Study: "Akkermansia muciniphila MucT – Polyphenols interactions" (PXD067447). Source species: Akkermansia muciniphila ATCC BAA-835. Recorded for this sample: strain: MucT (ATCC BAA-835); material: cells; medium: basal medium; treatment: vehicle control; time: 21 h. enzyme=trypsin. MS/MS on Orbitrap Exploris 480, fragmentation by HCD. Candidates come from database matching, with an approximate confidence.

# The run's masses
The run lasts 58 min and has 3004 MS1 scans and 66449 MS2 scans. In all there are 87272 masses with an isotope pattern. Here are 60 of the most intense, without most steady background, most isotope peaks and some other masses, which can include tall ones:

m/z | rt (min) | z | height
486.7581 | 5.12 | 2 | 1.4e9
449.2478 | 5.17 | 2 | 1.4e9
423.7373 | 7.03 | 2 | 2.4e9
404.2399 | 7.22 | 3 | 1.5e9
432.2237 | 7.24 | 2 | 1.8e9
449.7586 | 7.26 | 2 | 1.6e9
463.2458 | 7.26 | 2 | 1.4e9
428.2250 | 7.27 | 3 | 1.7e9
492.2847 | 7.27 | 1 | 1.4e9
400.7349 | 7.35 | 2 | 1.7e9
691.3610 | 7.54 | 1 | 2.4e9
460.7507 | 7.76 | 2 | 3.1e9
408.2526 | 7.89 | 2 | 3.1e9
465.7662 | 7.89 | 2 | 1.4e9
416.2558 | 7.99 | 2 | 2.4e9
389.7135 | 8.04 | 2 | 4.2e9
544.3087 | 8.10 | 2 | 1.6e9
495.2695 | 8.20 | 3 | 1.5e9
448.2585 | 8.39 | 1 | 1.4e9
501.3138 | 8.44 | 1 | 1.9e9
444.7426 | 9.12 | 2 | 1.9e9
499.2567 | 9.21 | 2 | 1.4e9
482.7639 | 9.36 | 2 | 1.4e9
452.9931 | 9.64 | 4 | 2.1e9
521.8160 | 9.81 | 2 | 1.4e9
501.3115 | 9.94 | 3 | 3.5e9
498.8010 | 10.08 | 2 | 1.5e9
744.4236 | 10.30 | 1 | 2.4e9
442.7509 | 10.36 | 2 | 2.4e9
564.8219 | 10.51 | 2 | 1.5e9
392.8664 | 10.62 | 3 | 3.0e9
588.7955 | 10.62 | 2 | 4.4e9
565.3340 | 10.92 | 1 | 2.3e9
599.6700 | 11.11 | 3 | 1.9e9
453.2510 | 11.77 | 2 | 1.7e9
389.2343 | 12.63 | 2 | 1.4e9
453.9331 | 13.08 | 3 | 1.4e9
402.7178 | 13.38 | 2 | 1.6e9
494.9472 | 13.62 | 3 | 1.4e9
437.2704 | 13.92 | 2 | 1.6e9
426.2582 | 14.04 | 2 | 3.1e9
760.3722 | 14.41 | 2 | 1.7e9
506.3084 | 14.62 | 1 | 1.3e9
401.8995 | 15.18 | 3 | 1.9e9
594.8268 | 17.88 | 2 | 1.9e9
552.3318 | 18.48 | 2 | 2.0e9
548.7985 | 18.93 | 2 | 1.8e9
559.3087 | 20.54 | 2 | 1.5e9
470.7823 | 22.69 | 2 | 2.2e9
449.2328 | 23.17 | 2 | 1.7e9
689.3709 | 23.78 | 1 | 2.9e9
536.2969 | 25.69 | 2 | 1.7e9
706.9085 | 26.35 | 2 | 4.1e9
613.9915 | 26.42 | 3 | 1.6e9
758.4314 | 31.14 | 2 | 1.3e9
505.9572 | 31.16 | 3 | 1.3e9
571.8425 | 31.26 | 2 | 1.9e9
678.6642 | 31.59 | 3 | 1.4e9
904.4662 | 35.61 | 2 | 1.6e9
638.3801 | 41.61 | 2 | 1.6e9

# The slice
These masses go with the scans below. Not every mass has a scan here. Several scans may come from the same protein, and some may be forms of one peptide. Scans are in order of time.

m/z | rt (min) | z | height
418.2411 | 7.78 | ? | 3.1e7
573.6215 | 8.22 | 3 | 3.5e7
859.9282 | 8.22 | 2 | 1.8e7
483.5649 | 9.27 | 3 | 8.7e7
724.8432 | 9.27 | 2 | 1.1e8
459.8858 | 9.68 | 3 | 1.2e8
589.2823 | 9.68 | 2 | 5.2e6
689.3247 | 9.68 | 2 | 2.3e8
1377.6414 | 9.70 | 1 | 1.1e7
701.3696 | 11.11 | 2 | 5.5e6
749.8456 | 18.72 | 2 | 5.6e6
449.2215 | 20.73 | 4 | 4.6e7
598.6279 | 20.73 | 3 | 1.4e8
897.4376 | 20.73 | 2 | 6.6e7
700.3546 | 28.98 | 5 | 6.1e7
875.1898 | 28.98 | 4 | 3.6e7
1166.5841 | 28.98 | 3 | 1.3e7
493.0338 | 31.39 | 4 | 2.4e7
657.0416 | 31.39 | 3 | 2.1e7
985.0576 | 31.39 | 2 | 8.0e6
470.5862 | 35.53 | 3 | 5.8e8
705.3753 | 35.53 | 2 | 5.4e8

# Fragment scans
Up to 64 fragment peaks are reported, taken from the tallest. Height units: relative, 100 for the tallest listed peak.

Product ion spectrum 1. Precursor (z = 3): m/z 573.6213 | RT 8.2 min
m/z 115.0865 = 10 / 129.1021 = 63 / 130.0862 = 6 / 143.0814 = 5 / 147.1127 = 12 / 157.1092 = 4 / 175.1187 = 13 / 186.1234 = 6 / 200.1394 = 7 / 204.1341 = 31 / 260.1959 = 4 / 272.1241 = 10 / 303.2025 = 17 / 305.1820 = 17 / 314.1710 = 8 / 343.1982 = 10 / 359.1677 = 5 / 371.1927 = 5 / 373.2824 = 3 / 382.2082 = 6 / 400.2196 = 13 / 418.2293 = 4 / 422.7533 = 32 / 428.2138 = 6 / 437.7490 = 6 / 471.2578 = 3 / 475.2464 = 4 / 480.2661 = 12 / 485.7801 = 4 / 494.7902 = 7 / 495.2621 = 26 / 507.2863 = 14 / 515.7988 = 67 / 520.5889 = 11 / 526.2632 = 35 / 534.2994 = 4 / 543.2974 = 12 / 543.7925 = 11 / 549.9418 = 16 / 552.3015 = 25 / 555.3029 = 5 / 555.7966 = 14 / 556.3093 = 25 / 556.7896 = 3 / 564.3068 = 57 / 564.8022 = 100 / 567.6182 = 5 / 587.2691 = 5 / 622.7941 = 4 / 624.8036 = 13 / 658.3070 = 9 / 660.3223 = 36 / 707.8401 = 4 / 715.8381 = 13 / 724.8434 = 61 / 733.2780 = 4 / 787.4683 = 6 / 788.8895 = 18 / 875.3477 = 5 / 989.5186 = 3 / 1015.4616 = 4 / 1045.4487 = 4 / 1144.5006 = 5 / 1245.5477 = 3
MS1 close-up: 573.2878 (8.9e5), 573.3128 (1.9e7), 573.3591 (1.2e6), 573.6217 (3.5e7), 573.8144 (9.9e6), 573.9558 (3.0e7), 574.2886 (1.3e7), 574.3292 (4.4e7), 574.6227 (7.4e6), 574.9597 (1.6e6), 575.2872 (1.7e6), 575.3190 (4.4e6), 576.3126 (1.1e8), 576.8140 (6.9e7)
Ranking:
- AAKEAC(pam)DDGRGVAVTGK (prob. 75%)
Annotation:
- 147.11: y1
- 204.13: y2
- 305.18: y3
- 422.75: y9 2+
- 480.27: y10 2+
- 624.80: y12 2+
- 660.32: y13 2+
- 724.84: y14 2+
- 788.89: y15 2+
- 526.26: y15 3+
- 549.94: y16 3+
- 143.08: b2
- 400.22: b4
- 471.26: b5
- 875.35: b8
- 622.79: b12 2+
- 658.31: b13 2+
- 707.84: b14 2+
- 129.10: y1-H2O
- 130.09: y1-NH3
- 186.12: y2-H2O
- 715.84: y14-H2O 2+
- 382.21: b4-H2O
- 115.09: a2
- 567.62: precursor-H2O 3+

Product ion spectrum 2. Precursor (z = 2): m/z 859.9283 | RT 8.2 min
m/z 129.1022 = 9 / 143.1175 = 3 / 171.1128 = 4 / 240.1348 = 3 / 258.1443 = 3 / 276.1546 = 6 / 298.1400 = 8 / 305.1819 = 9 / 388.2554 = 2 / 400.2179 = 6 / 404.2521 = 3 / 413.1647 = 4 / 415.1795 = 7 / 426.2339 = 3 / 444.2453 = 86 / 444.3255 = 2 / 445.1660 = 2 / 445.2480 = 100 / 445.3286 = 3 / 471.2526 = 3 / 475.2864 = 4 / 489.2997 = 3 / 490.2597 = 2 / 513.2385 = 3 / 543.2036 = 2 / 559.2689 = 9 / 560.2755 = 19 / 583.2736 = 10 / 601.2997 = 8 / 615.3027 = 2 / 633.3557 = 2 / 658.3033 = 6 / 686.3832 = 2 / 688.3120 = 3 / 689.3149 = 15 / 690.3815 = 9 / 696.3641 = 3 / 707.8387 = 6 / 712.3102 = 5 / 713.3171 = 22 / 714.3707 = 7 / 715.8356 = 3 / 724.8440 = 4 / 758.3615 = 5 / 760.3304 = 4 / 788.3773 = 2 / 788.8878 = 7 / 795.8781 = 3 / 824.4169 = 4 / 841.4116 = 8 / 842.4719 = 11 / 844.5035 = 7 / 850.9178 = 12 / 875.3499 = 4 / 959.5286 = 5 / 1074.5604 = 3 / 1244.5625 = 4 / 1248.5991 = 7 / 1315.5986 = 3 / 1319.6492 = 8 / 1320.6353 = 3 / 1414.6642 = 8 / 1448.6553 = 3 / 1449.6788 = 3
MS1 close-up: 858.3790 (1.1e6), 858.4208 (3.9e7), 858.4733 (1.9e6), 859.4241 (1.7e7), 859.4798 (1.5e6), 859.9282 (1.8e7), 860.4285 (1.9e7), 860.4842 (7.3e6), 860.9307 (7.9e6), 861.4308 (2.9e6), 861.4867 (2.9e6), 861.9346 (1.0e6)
Ranking:
- AAKEAC(pam)DDGRGVAVTGK (prob. 90%)
Annotation:
- 305.18: y3
- 404.25: y4
- 475.29: y5
- 844.50: y9
- 959.53: y10
- 1074.56: y11
- 1248.60: y12
- 1319.65: y13
- 1448.66: y14
- 724.84: y14 2+
- 788.89: y15 2+
- 824.42: y16 2+
- 400.22: b4
- 471.25: b5
- 760.33: b7
- 875.35: b8
- 1244.56: b12
- 1315.60: b13
- 658.30: b13 2+
- 1414.66: b14
- 707.84: b14 2+
- 758.36: b15 2+
- 129.10: y1-H2O
- 715.84: y14-H2O 2+
- 850.92: precursor-H2O 2+
- 240.13: internal VTG-H2O
- 258.14: internal VTG

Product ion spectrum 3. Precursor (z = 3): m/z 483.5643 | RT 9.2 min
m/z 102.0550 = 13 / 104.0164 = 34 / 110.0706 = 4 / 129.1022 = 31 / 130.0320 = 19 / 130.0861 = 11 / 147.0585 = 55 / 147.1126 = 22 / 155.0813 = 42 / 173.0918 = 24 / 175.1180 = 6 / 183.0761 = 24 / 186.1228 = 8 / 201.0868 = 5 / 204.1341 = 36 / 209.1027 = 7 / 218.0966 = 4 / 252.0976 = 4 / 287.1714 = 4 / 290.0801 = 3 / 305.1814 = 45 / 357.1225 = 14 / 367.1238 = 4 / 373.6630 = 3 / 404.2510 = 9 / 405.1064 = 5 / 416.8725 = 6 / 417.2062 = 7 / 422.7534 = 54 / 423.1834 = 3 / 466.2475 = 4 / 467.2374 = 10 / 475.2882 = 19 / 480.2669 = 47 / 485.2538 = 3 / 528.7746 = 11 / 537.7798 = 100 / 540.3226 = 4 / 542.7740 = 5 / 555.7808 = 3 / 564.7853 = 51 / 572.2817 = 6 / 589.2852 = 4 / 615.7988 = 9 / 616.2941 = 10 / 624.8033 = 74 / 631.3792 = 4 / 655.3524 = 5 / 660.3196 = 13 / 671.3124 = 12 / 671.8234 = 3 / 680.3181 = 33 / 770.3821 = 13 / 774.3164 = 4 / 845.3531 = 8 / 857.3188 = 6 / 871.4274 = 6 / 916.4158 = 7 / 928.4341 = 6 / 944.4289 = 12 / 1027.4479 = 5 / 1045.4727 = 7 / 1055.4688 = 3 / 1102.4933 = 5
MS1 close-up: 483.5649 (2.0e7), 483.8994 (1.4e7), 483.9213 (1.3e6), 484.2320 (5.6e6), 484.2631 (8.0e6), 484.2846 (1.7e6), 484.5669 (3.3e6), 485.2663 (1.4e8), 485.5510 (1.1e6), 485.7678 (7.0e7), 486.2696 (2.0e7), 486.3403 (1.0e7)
Against scan 2, the neutral mass is about 270.17 Da lighter. Recurring here: scan 2's y3, y4 and y5. Shifted by that mass: that scan's b5 to 201.09 (b2 here).
Ranking:
- EAC(pam)DDGRGVAVTGK (prob. 90%)
Annotation:
- 147.11: y1
- 204.13: y2
- 305.18: y3
- 404.25: y4
- 475.29: y5
- 631.38: y7
- 422.75: y9 2+
- 480.27: y10 2+
- 537.78: y11 2+
- 624.80: y12 2+
- 416.87: y12 3+
- 660.32: y13 2+
- 201.09: b2
- 129.10: y1-H2O
- 130.09: y1-NH3
- 186.12: y2-H2O
- 287.17: y3-H2O
- 528.77: y11-H2O 2+
- 615.80: y12-H2O 2+
- 616.29: y12-NH3 2+
- 183.08: b2-H2O
- 357.12: b3-H2O
- 857.32: b8-H2O
- 102.06: a1
- 173.09: a2
- 290.08: internal C(pam)D
- 405.11: internal C(pam)DD
- 417.21: y12 3+ 13C

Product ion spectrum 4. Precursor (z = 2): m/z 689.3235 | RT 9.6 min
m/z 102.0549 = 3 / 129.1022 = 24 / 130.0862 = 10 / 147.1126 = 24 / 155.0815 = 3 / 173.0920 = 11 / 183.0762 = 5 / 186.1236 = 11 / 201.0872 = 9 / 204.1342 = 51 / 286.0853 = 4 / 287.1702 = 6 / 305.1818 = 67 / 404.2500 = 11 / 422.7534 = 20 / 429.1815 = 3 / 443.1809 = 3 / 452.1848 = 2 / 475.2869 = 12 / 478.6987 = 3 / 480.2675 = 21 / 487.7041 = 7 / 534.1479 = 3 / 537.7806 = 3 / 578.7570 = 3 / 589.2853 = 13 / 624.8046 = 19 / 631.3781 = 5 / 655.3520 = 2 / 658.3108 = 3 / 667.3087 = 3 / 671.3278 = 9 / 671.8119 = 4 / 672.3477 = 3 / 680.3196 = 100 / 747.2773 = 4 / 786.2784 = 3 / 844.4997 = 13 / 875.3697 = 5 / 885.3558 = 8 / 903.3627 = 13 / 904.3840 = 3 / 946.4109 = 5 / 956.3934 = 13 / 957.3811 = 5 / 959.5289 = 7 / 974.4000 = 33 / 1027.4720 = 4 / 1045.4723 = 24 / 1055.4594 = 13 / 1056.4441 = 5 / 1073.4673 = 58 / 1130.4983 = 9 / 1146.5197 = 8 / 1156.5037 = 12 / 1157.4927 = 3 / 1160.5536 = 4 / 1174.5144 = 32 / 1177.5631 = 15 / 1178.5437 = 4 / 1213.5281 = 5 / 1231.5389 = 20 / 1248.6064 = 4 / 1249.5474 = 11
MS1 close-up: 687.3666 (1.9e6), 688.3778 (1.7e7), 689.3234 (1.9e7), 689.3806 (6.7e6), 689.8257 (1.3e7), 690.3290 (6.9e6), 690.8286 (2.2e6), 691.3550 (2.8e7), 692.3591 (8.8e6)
Against scan 3, this peptide measures about 71.04 Da lighter. Shared peaks include that scan's y2, y3, y4, y5, y7, y9 2+, y10 2+ and y11 2+. Moved by the same mass, divided by the ion's charge: scan 3's y12 2+ to 589.29, y13 2+ to 624.80.
Ranking:
- EACDDGRGVAVTGK (prob. 99%)
Annotation:
- 147.11: y1
- 204.13: y2
- 305.18: y3
- 404.25: y4
- 475.29: y5
- 631.38: y7
- 844.50: y9
- 422.75: y9 2+
- 959.53: y10
- 480.27: y10 2+
- 537.78: y11 2+
- 1177.56: y12
- 589.29: y12 2+
- 1248.61: y13
- 624.80: y13 2+
- 201.09: b2
- 534.15: b5
- 747.28: b7
- 903.36: b9
- 452.18: b9 2+
- 974.40: b10
- 487.70: b10 2+
- 1073.47: b11
- 1174.51: b12
- 1231.54: b13
- 129.10: y1-H2O
- 130.09: y1-NH3
- 186.12: y2-H2O
- 287.17: y3-H2O
- 183.08: b2-H2O
- 286.09: b3-H2O
- 786.28: b8-H2O
- 885.36: b9-H2O
- 443.18: b9-H2O 2+
- 956.39: b10-H2O
- 957.38: b10-NH3
- 478.70: b10-H2O 2+
- 1055.46: b11-H2O
- 1056.44: b11-NH3
- 1156.50: b12-H2O
- 1157.49: b12-NH3
- 578.76: b12-H2O 2+
- 1213.53: b13-H2O
- 102.05: a1
- 173.09: a2
- 875.37: a9
- 946.41: a10
- 1045.47: a11
- 1146.52: a12
- 680.32: precursor-H2O 2+

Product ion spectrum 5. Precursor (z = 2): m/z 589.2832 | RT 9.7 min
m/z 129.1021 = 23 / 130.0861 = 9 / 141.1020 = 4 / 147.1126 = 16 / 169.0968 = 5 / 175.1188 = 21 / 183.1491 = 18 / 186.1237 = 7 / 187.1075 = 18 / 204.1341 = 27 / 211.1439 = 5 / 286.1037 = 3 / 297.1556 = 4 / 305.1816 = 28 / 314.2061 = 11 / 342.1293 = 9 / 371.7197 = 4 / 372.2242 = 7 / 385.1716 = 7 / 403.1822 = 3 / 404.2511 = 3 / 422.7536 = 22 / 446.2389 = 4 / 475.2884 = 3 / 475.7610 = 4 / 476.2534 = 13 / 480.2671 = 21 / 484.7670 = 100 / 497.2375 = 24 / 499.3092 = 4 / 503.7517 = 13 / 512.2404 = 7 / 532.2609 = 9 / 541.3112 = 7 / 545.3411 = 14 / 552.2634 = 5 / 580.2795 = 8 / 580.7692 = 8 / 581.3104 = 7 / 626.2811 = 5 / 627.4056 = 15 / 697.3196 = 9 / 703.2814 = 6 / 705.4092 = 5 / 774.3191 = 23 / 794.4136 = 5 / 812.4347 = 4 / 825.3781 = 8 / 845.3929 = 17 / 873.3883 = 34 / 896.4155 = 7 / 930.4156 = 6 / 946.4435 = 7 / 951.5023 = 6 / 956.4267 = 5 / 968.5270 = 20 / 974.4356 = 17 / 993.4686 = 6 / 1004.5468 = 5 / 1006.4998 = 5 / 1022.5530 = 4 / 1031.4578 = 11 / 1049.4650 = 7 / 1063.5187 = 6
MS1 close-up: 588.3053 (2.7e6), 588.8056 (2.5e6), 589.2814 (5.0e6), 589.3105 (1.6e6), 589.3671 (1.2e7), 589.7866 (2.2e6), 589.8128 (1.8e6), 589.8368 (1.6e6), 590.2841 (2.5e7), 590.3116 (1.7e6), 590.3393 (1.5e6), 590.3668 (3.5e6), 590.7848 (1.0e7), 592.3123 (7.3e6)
Against scan 4, this peptide measures about 200.08 Da lighter. The two peak together, so the shorter may have broken off the longer in the ion source. Recurring here: scan 4's y1, y2, y3, y4, y5, y9 2+ and y10 2+. Moved by the same mass: that scan's b9 to 703.28 (b7 here), b10 to 774.32 (b8 here), b11 to 873.39 (b9 here), b12 to 974.44 (b10 here), b13 to 1031.46 (b11 here).
Ranking:
- CDDGRGVAVTGK (prob. 99%)
Annotation:
- 147.11: y1
- 204.13: y2
- 305.18: y3
- 404.25: y4
- 475.29: y5
- 422.75: y9 2+
- 480.27: y10 2+
- 703.28: b7
- 774.32: b8
- 873.39: b9
- 974.44: b10
- 1031.46: b11
- 129.10: y1-H2O
- 130.09: y1-NH3
- 186.12: y2-H2O
- 187.11: y2-NH3
- 956.43: b10-H2O
- 845.39: a9
- 946.44: a10
- 580.28: precursor-H2O 2+
- 580.77: precursor-NH3 2+

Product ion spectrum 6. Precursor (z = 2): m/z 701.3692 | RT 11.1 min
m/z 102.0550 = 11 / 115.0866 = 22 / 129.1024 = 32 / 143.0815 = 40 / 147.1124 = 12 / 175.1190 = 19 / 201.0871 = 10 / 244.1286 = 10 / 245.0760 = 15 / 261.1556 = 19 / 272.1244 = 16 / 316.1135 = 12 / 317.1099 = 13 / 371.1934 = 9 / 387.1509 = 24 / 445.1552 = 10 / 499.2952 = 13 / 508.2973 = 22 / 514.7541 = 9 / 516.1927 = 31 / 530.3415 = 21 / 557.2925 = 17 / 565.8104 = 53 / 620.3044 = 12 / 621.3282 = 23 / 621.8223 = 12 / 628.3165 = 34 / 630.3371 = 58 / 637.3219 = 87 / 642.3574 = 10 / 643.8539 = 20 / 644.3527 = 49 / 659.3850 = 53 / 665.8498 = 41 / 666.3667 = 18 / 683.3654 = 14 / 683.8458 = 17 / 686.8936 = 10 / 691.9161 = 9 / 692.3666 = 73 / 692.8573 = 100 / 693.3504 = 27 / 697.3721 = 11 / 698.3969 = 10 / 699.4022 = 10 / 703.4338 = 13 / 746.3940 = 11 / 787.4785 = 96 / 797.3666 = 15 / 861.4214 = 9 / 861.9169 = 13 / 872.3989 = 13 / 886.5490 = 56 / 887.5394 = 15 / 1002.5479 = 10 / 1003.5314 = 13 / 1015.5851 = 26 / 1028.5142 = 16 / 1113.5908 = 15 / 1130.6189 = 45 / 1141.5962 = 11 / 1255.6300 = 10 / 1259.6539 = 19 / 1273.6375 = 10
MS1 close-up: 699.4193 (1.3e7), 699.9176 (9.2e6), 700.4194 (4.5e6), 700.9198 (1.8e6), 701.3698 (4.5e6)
Ranking:
- AAEDEVKERINK (prob. 99%)
Annotation:
- 147.11: y1
- 261.16: y2
- 530.34: y4
- 659.39: y5
- 787.48: y6
- 886.55: y7
- 1015.59: y8
- 508.30: y8 2+
- 1130.62: y9
- 565.81: y9 2+
- 1259.65: y10
- 630.34: y10 2+
- 665.85: y11 2+
- 143.08: b2
- 272.12: b3
- 387.15: b4
- 516.19: b5
- 872.40: b8
- 1028.51: b9
- 514.75: b9 2+
- 1141.60: b10
- 1255.63: b11
- 628.32: b11 2+
- 129.10: y1-H2O
- 642.36: y5-NH3
- 499.30: y8-H2O 2+
- 1113.59: y9-NH3
- 557.29: y9-NH3 2+
- 621.33: y10-H2O 2+
- 621.82: y10-NH3 2+
- 115.09: a2
- 244.13: a3
- 692.37: precursor-H2O 2+
- 692.86: precursor-NH3 2+
- 201.09: internal AE
- 245.08: internal ED
- 316.11: internal AED
- 445.16: internal AEDE
- 102.06: immonium E

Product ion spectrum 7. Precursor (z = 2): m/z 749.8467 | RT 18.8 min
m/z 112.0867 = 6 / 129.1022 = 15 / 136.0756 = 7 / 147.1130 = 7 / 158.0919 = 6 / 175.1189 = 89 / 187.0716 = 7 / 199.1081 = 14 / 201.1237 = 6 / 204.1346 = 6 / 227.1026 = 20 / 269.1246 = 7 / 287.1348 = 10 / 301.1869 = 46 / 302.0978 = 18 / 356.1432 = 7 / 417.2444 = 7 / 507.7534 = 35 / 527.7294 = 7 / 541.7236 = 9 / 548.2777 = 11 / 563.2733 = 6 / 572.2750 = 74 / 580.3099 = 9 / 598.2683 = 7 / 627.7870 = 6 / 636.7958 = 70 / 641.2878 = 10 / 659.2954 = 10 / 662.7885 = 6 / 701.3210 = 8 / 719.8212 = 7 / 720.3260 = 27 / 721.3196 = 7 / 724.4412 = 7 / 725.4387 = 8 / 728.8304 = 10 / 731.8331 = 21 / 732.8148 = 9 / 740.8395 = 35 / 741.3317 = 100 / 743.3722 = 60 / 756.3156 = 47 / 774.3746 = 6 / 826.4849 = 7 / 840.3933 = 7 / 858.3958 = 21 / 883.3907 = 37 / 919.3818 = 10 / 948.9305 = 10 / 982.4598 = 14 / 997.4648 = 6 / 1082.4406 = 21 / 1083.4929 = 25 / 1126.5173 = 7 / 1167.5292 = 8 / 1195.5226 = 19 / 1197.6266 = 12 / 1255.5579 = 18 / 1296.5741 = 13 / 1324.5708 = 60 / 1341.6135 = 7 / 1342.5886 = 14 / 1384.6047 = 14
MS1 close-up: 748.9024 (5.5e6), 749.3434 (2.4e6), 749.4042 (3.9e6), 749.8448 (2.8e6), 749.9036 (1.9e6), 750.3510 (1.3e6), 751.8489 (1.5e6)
Ranking:
- PEEERDYYLER (prob. 99%)
Annotation:
- 175.12: y1
- 417.24: y3
- 580.31: y4
- 743.37: y5
- 858.40: y6
- 507.75: y7 2+
- 572.28: y8 2+
- 636.80: y9 2+
- 701.32: y10 2+
- 227.10: b2
- 356.14: b3
- 641.29: b5
- 756.32: b6
- 919.38: b7
- 1082.44: b8
- 541.72: b8 2+
- 1195.52: b9
- 598.27: b9 2+
- 1324.57: b10
- 662.79: b10 2+
- 158.09: y1-NH3
- 287.13: y2-NH3
- 840.39: y6-H2O
- 997.46: y7-NH3
- 1126.52: y8-NH3
- 1255.56: y9-NH3
- 627.79: y9-H2O 2+
- 1384.60: y10-NH3
- 199.11: a2
- 1167.53: a9
- 1296.57: a10
- 740.84: precursor-H2O 2+
- 741.33: precursor-NH3 2+
- 112.09: immonium R-NH3
- 136.08: immonium Y

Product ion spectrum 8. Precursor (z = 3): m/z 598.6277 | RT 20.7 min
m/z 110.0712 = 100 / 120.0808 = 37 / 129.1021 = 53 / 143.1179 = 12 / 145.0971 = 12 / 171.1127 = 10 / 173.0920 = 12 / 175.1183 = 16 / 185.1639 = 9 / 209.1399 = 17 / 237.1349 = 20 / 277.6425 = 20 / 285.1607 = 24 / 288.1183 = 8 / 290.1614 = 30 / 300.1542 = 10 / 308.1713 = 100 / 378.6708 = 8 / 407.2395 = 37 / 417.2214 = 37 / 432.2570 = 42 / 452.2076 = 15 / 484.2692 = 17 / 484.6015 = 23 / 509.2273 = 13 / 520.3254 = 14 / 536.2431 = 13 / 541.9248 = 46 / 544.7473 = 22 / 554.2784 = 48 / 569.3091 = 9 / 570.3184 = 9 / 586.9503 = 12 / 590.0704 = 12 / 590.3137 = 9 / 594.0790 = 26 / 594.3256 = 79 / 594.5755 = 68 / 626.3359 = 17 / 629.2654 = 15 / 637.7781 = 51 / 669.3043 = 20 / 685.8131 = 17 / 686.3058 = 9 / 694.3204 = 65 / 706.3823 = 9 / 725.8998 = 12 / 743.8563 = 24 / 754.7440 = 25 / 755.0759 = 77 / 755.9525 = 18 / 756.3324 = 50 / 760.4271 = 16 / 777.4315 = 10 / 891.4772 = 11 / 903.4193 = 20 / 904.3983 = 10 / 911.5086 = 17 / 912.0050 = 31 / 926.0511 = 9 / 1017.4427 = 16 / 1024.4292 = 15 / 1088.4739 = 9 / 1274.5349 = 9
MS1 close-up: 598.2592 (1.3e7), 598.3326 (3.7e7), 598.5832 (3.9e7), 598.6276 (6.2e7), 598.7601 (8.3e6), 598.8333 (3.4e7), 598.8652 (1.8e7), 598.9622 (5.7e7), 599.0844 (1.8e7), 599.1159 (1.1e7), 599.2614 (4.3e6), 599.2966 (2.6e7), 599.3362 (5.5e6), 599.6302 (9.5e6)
Ranking:
- GLHVLGEANFSDHGANR (prob. 99%)
Annotation:
- 175.12: y1
- 417.22: y4
- 554.28: y5
- 277.64: y5 2+
- 669.30: y6
- 756.33: y7
- 378.67: y7 2+
- 903.42: y8
- 452.21: y8 2+
- 1017.44: y9
- 509.23: y9 2+
- 1088.47: y10
- 544.75: y10 2+
- 1274.53: y12
- 637.78: y12 2+
- 694.32: y13 2+
- 743.86: y14 2+
- 541.92: y15 3+
- 171.11: b2
- 308.17: b3
- 407.24: b4
- 520.33: b5
- 706.38: b7
- 777.43: b8
- 891.48: b9
- 536.24: y10-NH3 2+
- 629.27: y12-NH3 2+
- 685.81: y13-NH3 2+
- 290.16: b3-H2O
- 143.12: a2
- 209.14: internal HV-CO
- 237.13: internal HV
- 300.15: internal LGE
- 110.07: immonium H
- 120.08: immonium F

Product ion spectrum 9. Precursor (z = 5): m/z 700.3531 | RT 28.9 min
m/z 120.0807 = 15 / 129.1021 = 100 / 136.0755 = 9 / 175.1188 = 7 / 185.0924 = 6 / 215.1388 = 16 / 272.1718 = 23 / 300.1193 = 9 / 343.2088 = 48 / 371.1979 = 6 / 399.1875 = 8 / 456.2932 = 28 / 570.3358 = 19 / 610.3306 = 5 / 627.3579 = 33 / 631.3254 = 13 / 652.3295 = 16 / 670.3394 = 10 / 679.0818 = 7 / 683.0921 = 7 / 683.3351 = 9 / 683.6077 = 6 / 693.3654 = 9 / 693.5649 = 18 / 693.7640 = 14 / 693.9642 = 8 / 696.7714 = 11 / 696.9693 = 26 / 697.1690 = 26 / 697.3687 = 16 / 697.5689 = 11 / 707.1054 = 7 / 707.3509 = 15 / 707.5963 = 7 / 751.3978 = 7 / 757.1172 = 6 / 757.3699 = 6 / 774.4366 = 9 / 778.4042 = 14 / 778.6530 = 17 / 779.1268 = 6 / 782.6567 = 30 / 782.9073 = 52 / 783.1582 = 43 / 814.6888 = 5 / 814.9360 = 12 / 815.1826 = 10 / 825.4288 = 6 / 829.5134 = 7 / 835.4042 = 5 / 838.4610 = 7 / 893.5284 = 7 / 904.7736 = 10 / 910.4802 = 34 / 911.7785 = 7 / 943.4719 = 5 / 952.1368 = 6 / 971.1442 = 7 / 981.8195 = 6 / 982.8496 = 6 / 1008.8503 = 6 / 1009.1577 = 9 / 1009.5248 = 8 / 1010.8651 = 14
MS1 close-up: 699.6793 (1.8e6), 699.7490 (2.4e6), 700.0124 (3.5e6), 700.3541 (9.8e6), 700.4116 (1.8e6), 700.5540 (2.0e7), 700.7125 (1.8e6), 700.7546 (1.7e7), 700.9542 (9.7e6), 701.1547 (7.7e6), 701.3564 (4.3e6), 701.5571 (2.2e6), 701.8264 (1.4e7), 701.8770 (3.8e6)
Ranking:
- EIKPSDVPEEERDYYLERKYPSFGNLAPR (prob. 90%)
Annotation:
- 175.12: y1
- 272.17: y2
- 343.21: y3
- 456.29: y4
- 570.34: y5
- 627.36: y6
- 943.47: y23 3+
- 981.82: y24 3+
- 670.34: b6
- 610.33: y6-NH3
- 652.33: b6-H2O
- 751.40: b7-H2O
- 215.14: a2
- 300.12: internal PSD
- 399.19: internal PSDV
- 120.08: immonium F
- 136.08: immonium Y

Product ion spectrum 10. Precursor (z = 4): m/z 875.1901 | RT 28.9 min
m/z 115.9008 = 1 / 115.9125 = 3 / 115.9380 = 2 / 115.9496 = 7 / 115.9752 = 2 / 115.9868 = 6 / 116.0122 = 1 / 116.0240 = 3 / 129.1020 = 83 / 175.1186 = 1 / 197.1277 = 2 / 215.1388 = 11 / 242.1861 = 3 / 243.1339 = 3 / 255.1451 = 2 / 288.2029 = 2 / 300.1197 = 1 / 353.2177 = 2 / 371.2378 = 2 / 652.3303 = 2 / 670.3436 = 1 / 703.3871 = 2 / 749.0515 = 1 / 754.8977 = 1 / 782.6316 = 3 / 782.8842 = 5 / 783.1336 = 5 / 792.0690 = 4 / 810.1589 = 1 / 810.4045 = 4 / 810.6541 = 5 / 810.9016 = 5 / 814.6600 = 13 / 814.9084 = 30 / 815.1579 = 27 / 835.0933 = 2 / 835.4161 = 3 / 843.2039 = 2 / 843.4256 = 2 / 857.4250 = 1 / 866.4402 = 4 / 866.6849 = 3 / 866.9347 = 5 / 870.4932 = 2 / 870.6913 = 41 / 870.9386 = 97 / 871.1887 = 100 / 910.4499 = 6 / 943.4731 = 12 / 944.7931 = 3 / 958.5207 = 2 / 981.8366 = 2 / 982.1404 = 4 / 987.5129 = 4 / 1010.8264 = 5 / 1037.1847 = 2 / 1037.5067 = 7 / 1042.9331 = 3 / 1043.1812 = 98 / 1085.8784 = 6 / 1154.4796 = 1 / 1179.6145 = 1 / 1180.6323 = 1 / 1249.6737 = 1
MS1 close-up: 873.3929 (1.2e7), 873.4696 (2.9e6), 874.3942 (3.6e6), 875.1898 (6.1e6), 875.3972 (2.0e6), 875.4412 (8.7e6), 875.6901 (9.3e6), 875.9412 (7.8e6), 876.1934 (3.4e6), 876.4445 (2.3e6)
The same neutral mass as scan 9, in a different charge state and at about the same time. Shared peaks include scan 9's b6, y1 and y23 3+.
Ranking:
- EIKPSDVPEEERDYYLERKYPSFGNLAPR (prob. 90%)
Annotation:
- 175.12: y1
- 958.52: y9
- 1249.67: y11
- 703.39: y12 2+
- 987.51: y16 2+
- 749.05: y18 3+
- 792.07: y19 3+
- 835.09: y20 3+
- 910.45: y22 3+
- 943.47: y23 3+
- 1010.83: y25 3+
- 1043.18: y26 3+
- 782.63: y26 4+
- 1085.88: y27 3+
- 814.66: y27 4+
- 243.13: b2
- 670.34: b6
- 255.15: y2-NH3
- 353.22: b3-H2O
- 652.33: b6-H2O
- 215.14: a2
- 870.69: precursor-H2O 4+
- 870.94: precursor-NH3 4+
- 197.13: internal VP
- 242.19: internal IK
- 300.12: internal PSD
- 782.88: y26 4+ 13C
- 783.13: y26 4+ 13C2
- 814.91: y27 4+ 13C
- 815.16: y27 4+ 13C2
- 871.19: precursor-NH3 4+ 13C

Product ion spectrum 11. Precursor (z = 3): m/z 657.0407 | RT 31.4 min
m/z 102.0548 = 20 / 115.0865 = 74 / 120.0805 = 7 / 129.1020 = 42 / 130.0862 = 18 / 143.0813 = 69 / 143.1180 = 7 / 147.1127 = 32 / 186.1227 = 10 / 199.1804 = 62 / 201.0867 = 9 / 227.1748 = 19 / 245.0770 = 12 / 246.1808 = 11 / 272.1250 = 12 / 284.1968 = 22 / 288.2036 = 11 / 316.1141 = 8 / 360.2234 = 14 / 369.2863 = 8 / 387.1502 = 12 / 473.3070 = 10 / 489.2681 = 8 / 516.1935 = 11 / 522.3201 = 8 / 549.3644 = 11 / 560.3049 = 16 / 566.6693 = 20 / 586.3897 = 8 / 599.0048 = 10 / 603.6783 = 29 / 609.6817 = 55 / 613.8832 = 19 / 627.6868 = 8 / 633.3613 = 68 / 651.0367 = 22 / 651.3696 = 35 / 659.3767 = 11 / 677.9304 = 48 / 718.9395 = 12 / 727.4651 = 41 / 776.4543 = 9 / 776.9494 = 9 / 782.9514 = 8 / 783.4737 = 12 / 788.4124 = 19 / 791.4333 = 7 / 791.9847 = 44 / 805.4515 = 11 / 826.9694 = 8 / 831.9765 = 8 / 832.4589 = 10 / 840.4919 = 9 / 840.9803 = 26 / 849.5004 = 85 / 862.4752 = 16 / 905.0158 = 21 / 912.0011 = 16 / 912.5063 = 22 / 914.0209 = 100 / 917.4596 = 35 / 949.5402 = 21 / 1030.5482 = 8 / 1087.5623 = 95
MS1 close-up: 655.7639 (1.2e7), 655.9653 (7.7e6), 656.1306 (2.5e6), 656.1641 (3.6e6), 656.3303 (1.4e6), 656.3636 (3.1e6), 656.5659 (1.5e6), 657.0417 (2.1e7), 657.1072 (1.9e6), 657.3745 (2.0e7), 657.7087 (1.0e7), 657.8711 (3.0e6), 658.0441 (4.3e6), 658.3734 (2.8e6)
Against scan 6, this peptide measures about 567.38 Da heavier. Recurring here: that scan's b2, b3, b4, b5 and y1. Moved by the same mass, divided by the ion's charge: that scan's b11 2+ to 912.00 (b16 2+ here), y8 2+ to 791.98 (y13 2+ here), y9 2+ to 849.50 (y14 2+ here), y10 2+ to 914.02 (y15 2+ here), y11 2+ to 949.54 (y16 2+ here).
Ranking:
- AAEDEVKERINKLLNVK (prob. 99%)
Annotation:
- 147.11: y1
- 246.18: y2
- 360.22: y3
- 473.31: y4
- 586.39: y5
- 549.36: y9 2+
- 613.88: y10 2+
- 677.93: y11 2+
- 727.47: y12 2+
- 791.98: y13 2+
- 849.50: y14 2+
- 566.67: y14 3+
- 914.02: y15 2+
- 609.68: y15 3+
- 949.54: y16 2+
- 633.36: y16 3+
- 143.08: b2
- 272.13: b3
- 387.15: b4
- 516.19: b5
- 805.45: b14 2+
- 862.48: b15 2+
- 912.00: b16 2+
- 129.10: y1-H2O
- 130.09: y1-NH3
- 783.47: y13-NH3 2+
- 840.49: y14-H2O 2+
- 840.98: y14-NH3 2+
- 905.02: y15-H2O 2+
- 115.09: a2
- 651.04: precursor-H2O 3+
- 651.37: precursor-NH3 3+
- 199.18: internal LL-CO
- 201.09: internal AE
- 227.17: internal LL
- 245.08: internal ED
- 316.11: internal AED
- 102.05: immonium E
- 912.51: b16 2+ 13C

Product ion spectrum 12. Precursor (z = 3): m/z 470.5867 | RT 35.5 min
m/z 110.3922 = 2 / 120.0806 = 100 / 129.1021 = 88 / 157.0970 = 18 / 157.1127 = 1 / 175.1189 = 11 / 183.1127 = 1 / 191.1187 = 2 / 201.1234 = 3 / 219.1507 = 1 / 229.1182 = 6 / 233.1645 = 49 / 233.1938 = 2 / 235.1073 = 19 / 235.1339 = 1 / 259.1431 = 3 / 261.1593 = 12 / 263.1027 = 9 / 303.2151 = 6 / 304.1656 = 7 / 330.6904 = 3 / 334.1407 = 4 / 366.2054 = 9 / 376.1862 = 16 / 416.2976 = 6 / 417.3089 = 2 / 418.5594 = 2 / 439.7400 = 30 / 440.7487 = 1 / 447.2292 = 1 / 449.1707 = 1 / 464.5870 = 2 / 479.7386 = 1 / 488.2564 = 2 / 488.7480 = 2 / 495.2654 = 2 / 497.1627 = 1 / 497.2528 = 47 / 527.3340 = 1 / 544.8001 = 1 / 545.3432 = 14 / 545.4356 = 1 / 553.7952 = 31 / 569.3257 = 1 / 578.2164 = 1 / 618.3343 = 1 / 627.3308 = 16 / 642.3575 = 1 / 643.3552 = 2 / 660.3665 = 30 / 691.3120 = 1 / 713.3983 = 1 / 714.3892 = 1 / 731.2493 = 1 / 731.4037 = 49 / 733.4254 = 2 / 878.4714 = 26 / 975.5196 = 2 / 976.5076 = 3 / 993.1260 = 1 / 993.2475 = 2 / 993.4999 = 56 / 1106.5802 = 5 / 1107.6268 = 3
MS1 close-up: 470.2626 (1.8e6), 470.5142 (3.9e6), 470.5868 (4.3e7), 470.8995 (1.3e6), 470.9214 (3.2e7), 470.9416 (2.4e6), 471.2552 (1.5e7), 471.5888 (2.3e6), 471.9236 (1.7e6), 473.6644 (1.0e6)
Ranking:
- GVFLDFADEIKR (prob. 99%)
Annotation:
- 175.12: y1
- 303.22: y2
- 416.30: y3
- 545.34: y4
- 660.37: y5
- 330.69: y5 2+
- 731.40: y6
- 366.21: y6 2+
- 878.47: y7
- 439.74: y7 2+
- 993.50: y8
- 497.25: y8 2+
- 1106.58: y9
- 553.80: y9 2+
- 627.33: y10 2+
- 157.10: b2
- 304.17: b3
- 527.33: y4-H2O
- 642.36: y5-H2O
- 713.40: y6-H2O
- 129.10: a2
- 201.12: internal LD-CO
- 229.12: internal LD
- 233.16: internal FL-CO
- 235.11: internal DF-CO
- 261.16: internal FL
- 263.10: internal DF
- 334.14: internal DFA
- 376.19: internal FLD
- 120.08: immonium F

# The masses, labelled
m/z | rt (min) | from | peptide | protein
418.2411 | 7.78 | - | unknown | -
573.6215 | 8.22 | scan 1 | AAKEAC(pam)DDGRGVAVTGK (uncertain) | succinate dehydrogenase (B2UQS9), if the peptide is right
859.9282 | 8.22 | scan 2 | AAKEAC(pam)DDGRGVAVTGK | succinate dehydrogenase (B2UQS9)
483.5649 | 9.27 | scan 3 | EAC(pam)DDGRGVAVTGK | succinate dehydrogenase (B2UQS9)
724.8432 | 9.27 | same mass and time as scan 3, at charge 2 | EAC(pam)DDGRGVAVTGK | succinate dehydrogenase (B2UQS9)
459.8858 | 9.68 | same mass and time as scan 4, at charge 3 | EACDDGRGVAVTGK | succinate dehydrogenase (B2UQS9)
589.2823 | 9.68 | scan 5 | CDDGRGVAVTGK | succinate dehydrogenase (B2UQS9)
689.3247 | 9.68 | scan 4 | EACDDGRGVAVTGK | succinate dehydrogenase (B2UQS9)
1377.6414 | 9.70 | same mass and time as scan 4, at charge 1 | EACDDGRGVAVTGK | succinate dehydrogenase (B2UQS9)
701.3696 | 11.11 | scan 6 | AAEDEVKERINK | succinate dehydrogenase (B2UQS9)
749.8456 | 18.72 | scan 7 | PEEERDYYLER | succinate dehydrogenase (B2UQS9)
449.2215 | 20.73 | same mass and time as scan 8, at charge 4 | GLHVLGEANFSDHGANR | succinate dehydrogenase (B2UQS9)
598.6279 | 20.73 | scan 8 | GLHVLGEANFSDHGANR | succinate dehydrogenase (B2UQS9)
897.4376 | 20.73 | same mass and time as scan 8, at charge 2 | GLHVLGEANFSDHGANR | succinate dehydrogenase (B2UQS9)
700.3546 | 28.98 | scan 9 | EIKPSDVPEEERDYYLERKYPSFGNLAPR | succinate dehydrogenase (B2UQS9)
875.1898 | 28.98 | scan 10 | EIKPSDVPEEERDYYLERKYPSFGNLAPR | succinate dehydrogenase (B2UQS9)
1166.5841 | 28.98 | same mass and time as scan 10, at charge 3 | EIKPSDVPEEERDYYLERKYPSFGNLAPR | succinate dehydrogenase (B2UQS9)
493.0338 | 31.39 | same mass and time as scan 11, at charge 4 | AAEDEVKERINKLLNVK | succinate dehydrogenase (B2UQS9)
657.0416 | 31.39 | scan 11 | AAEDEVKERINKLLNVK | succinate dehydrogenase (B2UQS9)
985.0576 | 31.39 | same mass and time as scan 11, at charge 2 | AAEDEVKERINKLLNVK | succinate dehydrogenase (B2UQS9)
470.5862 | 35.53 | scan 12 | GVFLDFADEIKR | succinate dehydrogenase (B2UQS9)
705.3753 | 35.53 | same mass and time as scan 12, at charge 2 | GVFLDFADEIKR | succinate dehydrogenase (B2UQS9)

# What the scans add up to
- Scans 2, 3, 4, 5, 6, 7, 8, 9, 10, 11 and 12: 9 peptides of succinate dehydrogenase (Amuc_0985, B2UQS9). These scans cover residues 317-345, 351-379, 434-450 and 492-508 of its 652 residues. Scan 1 may belong here too.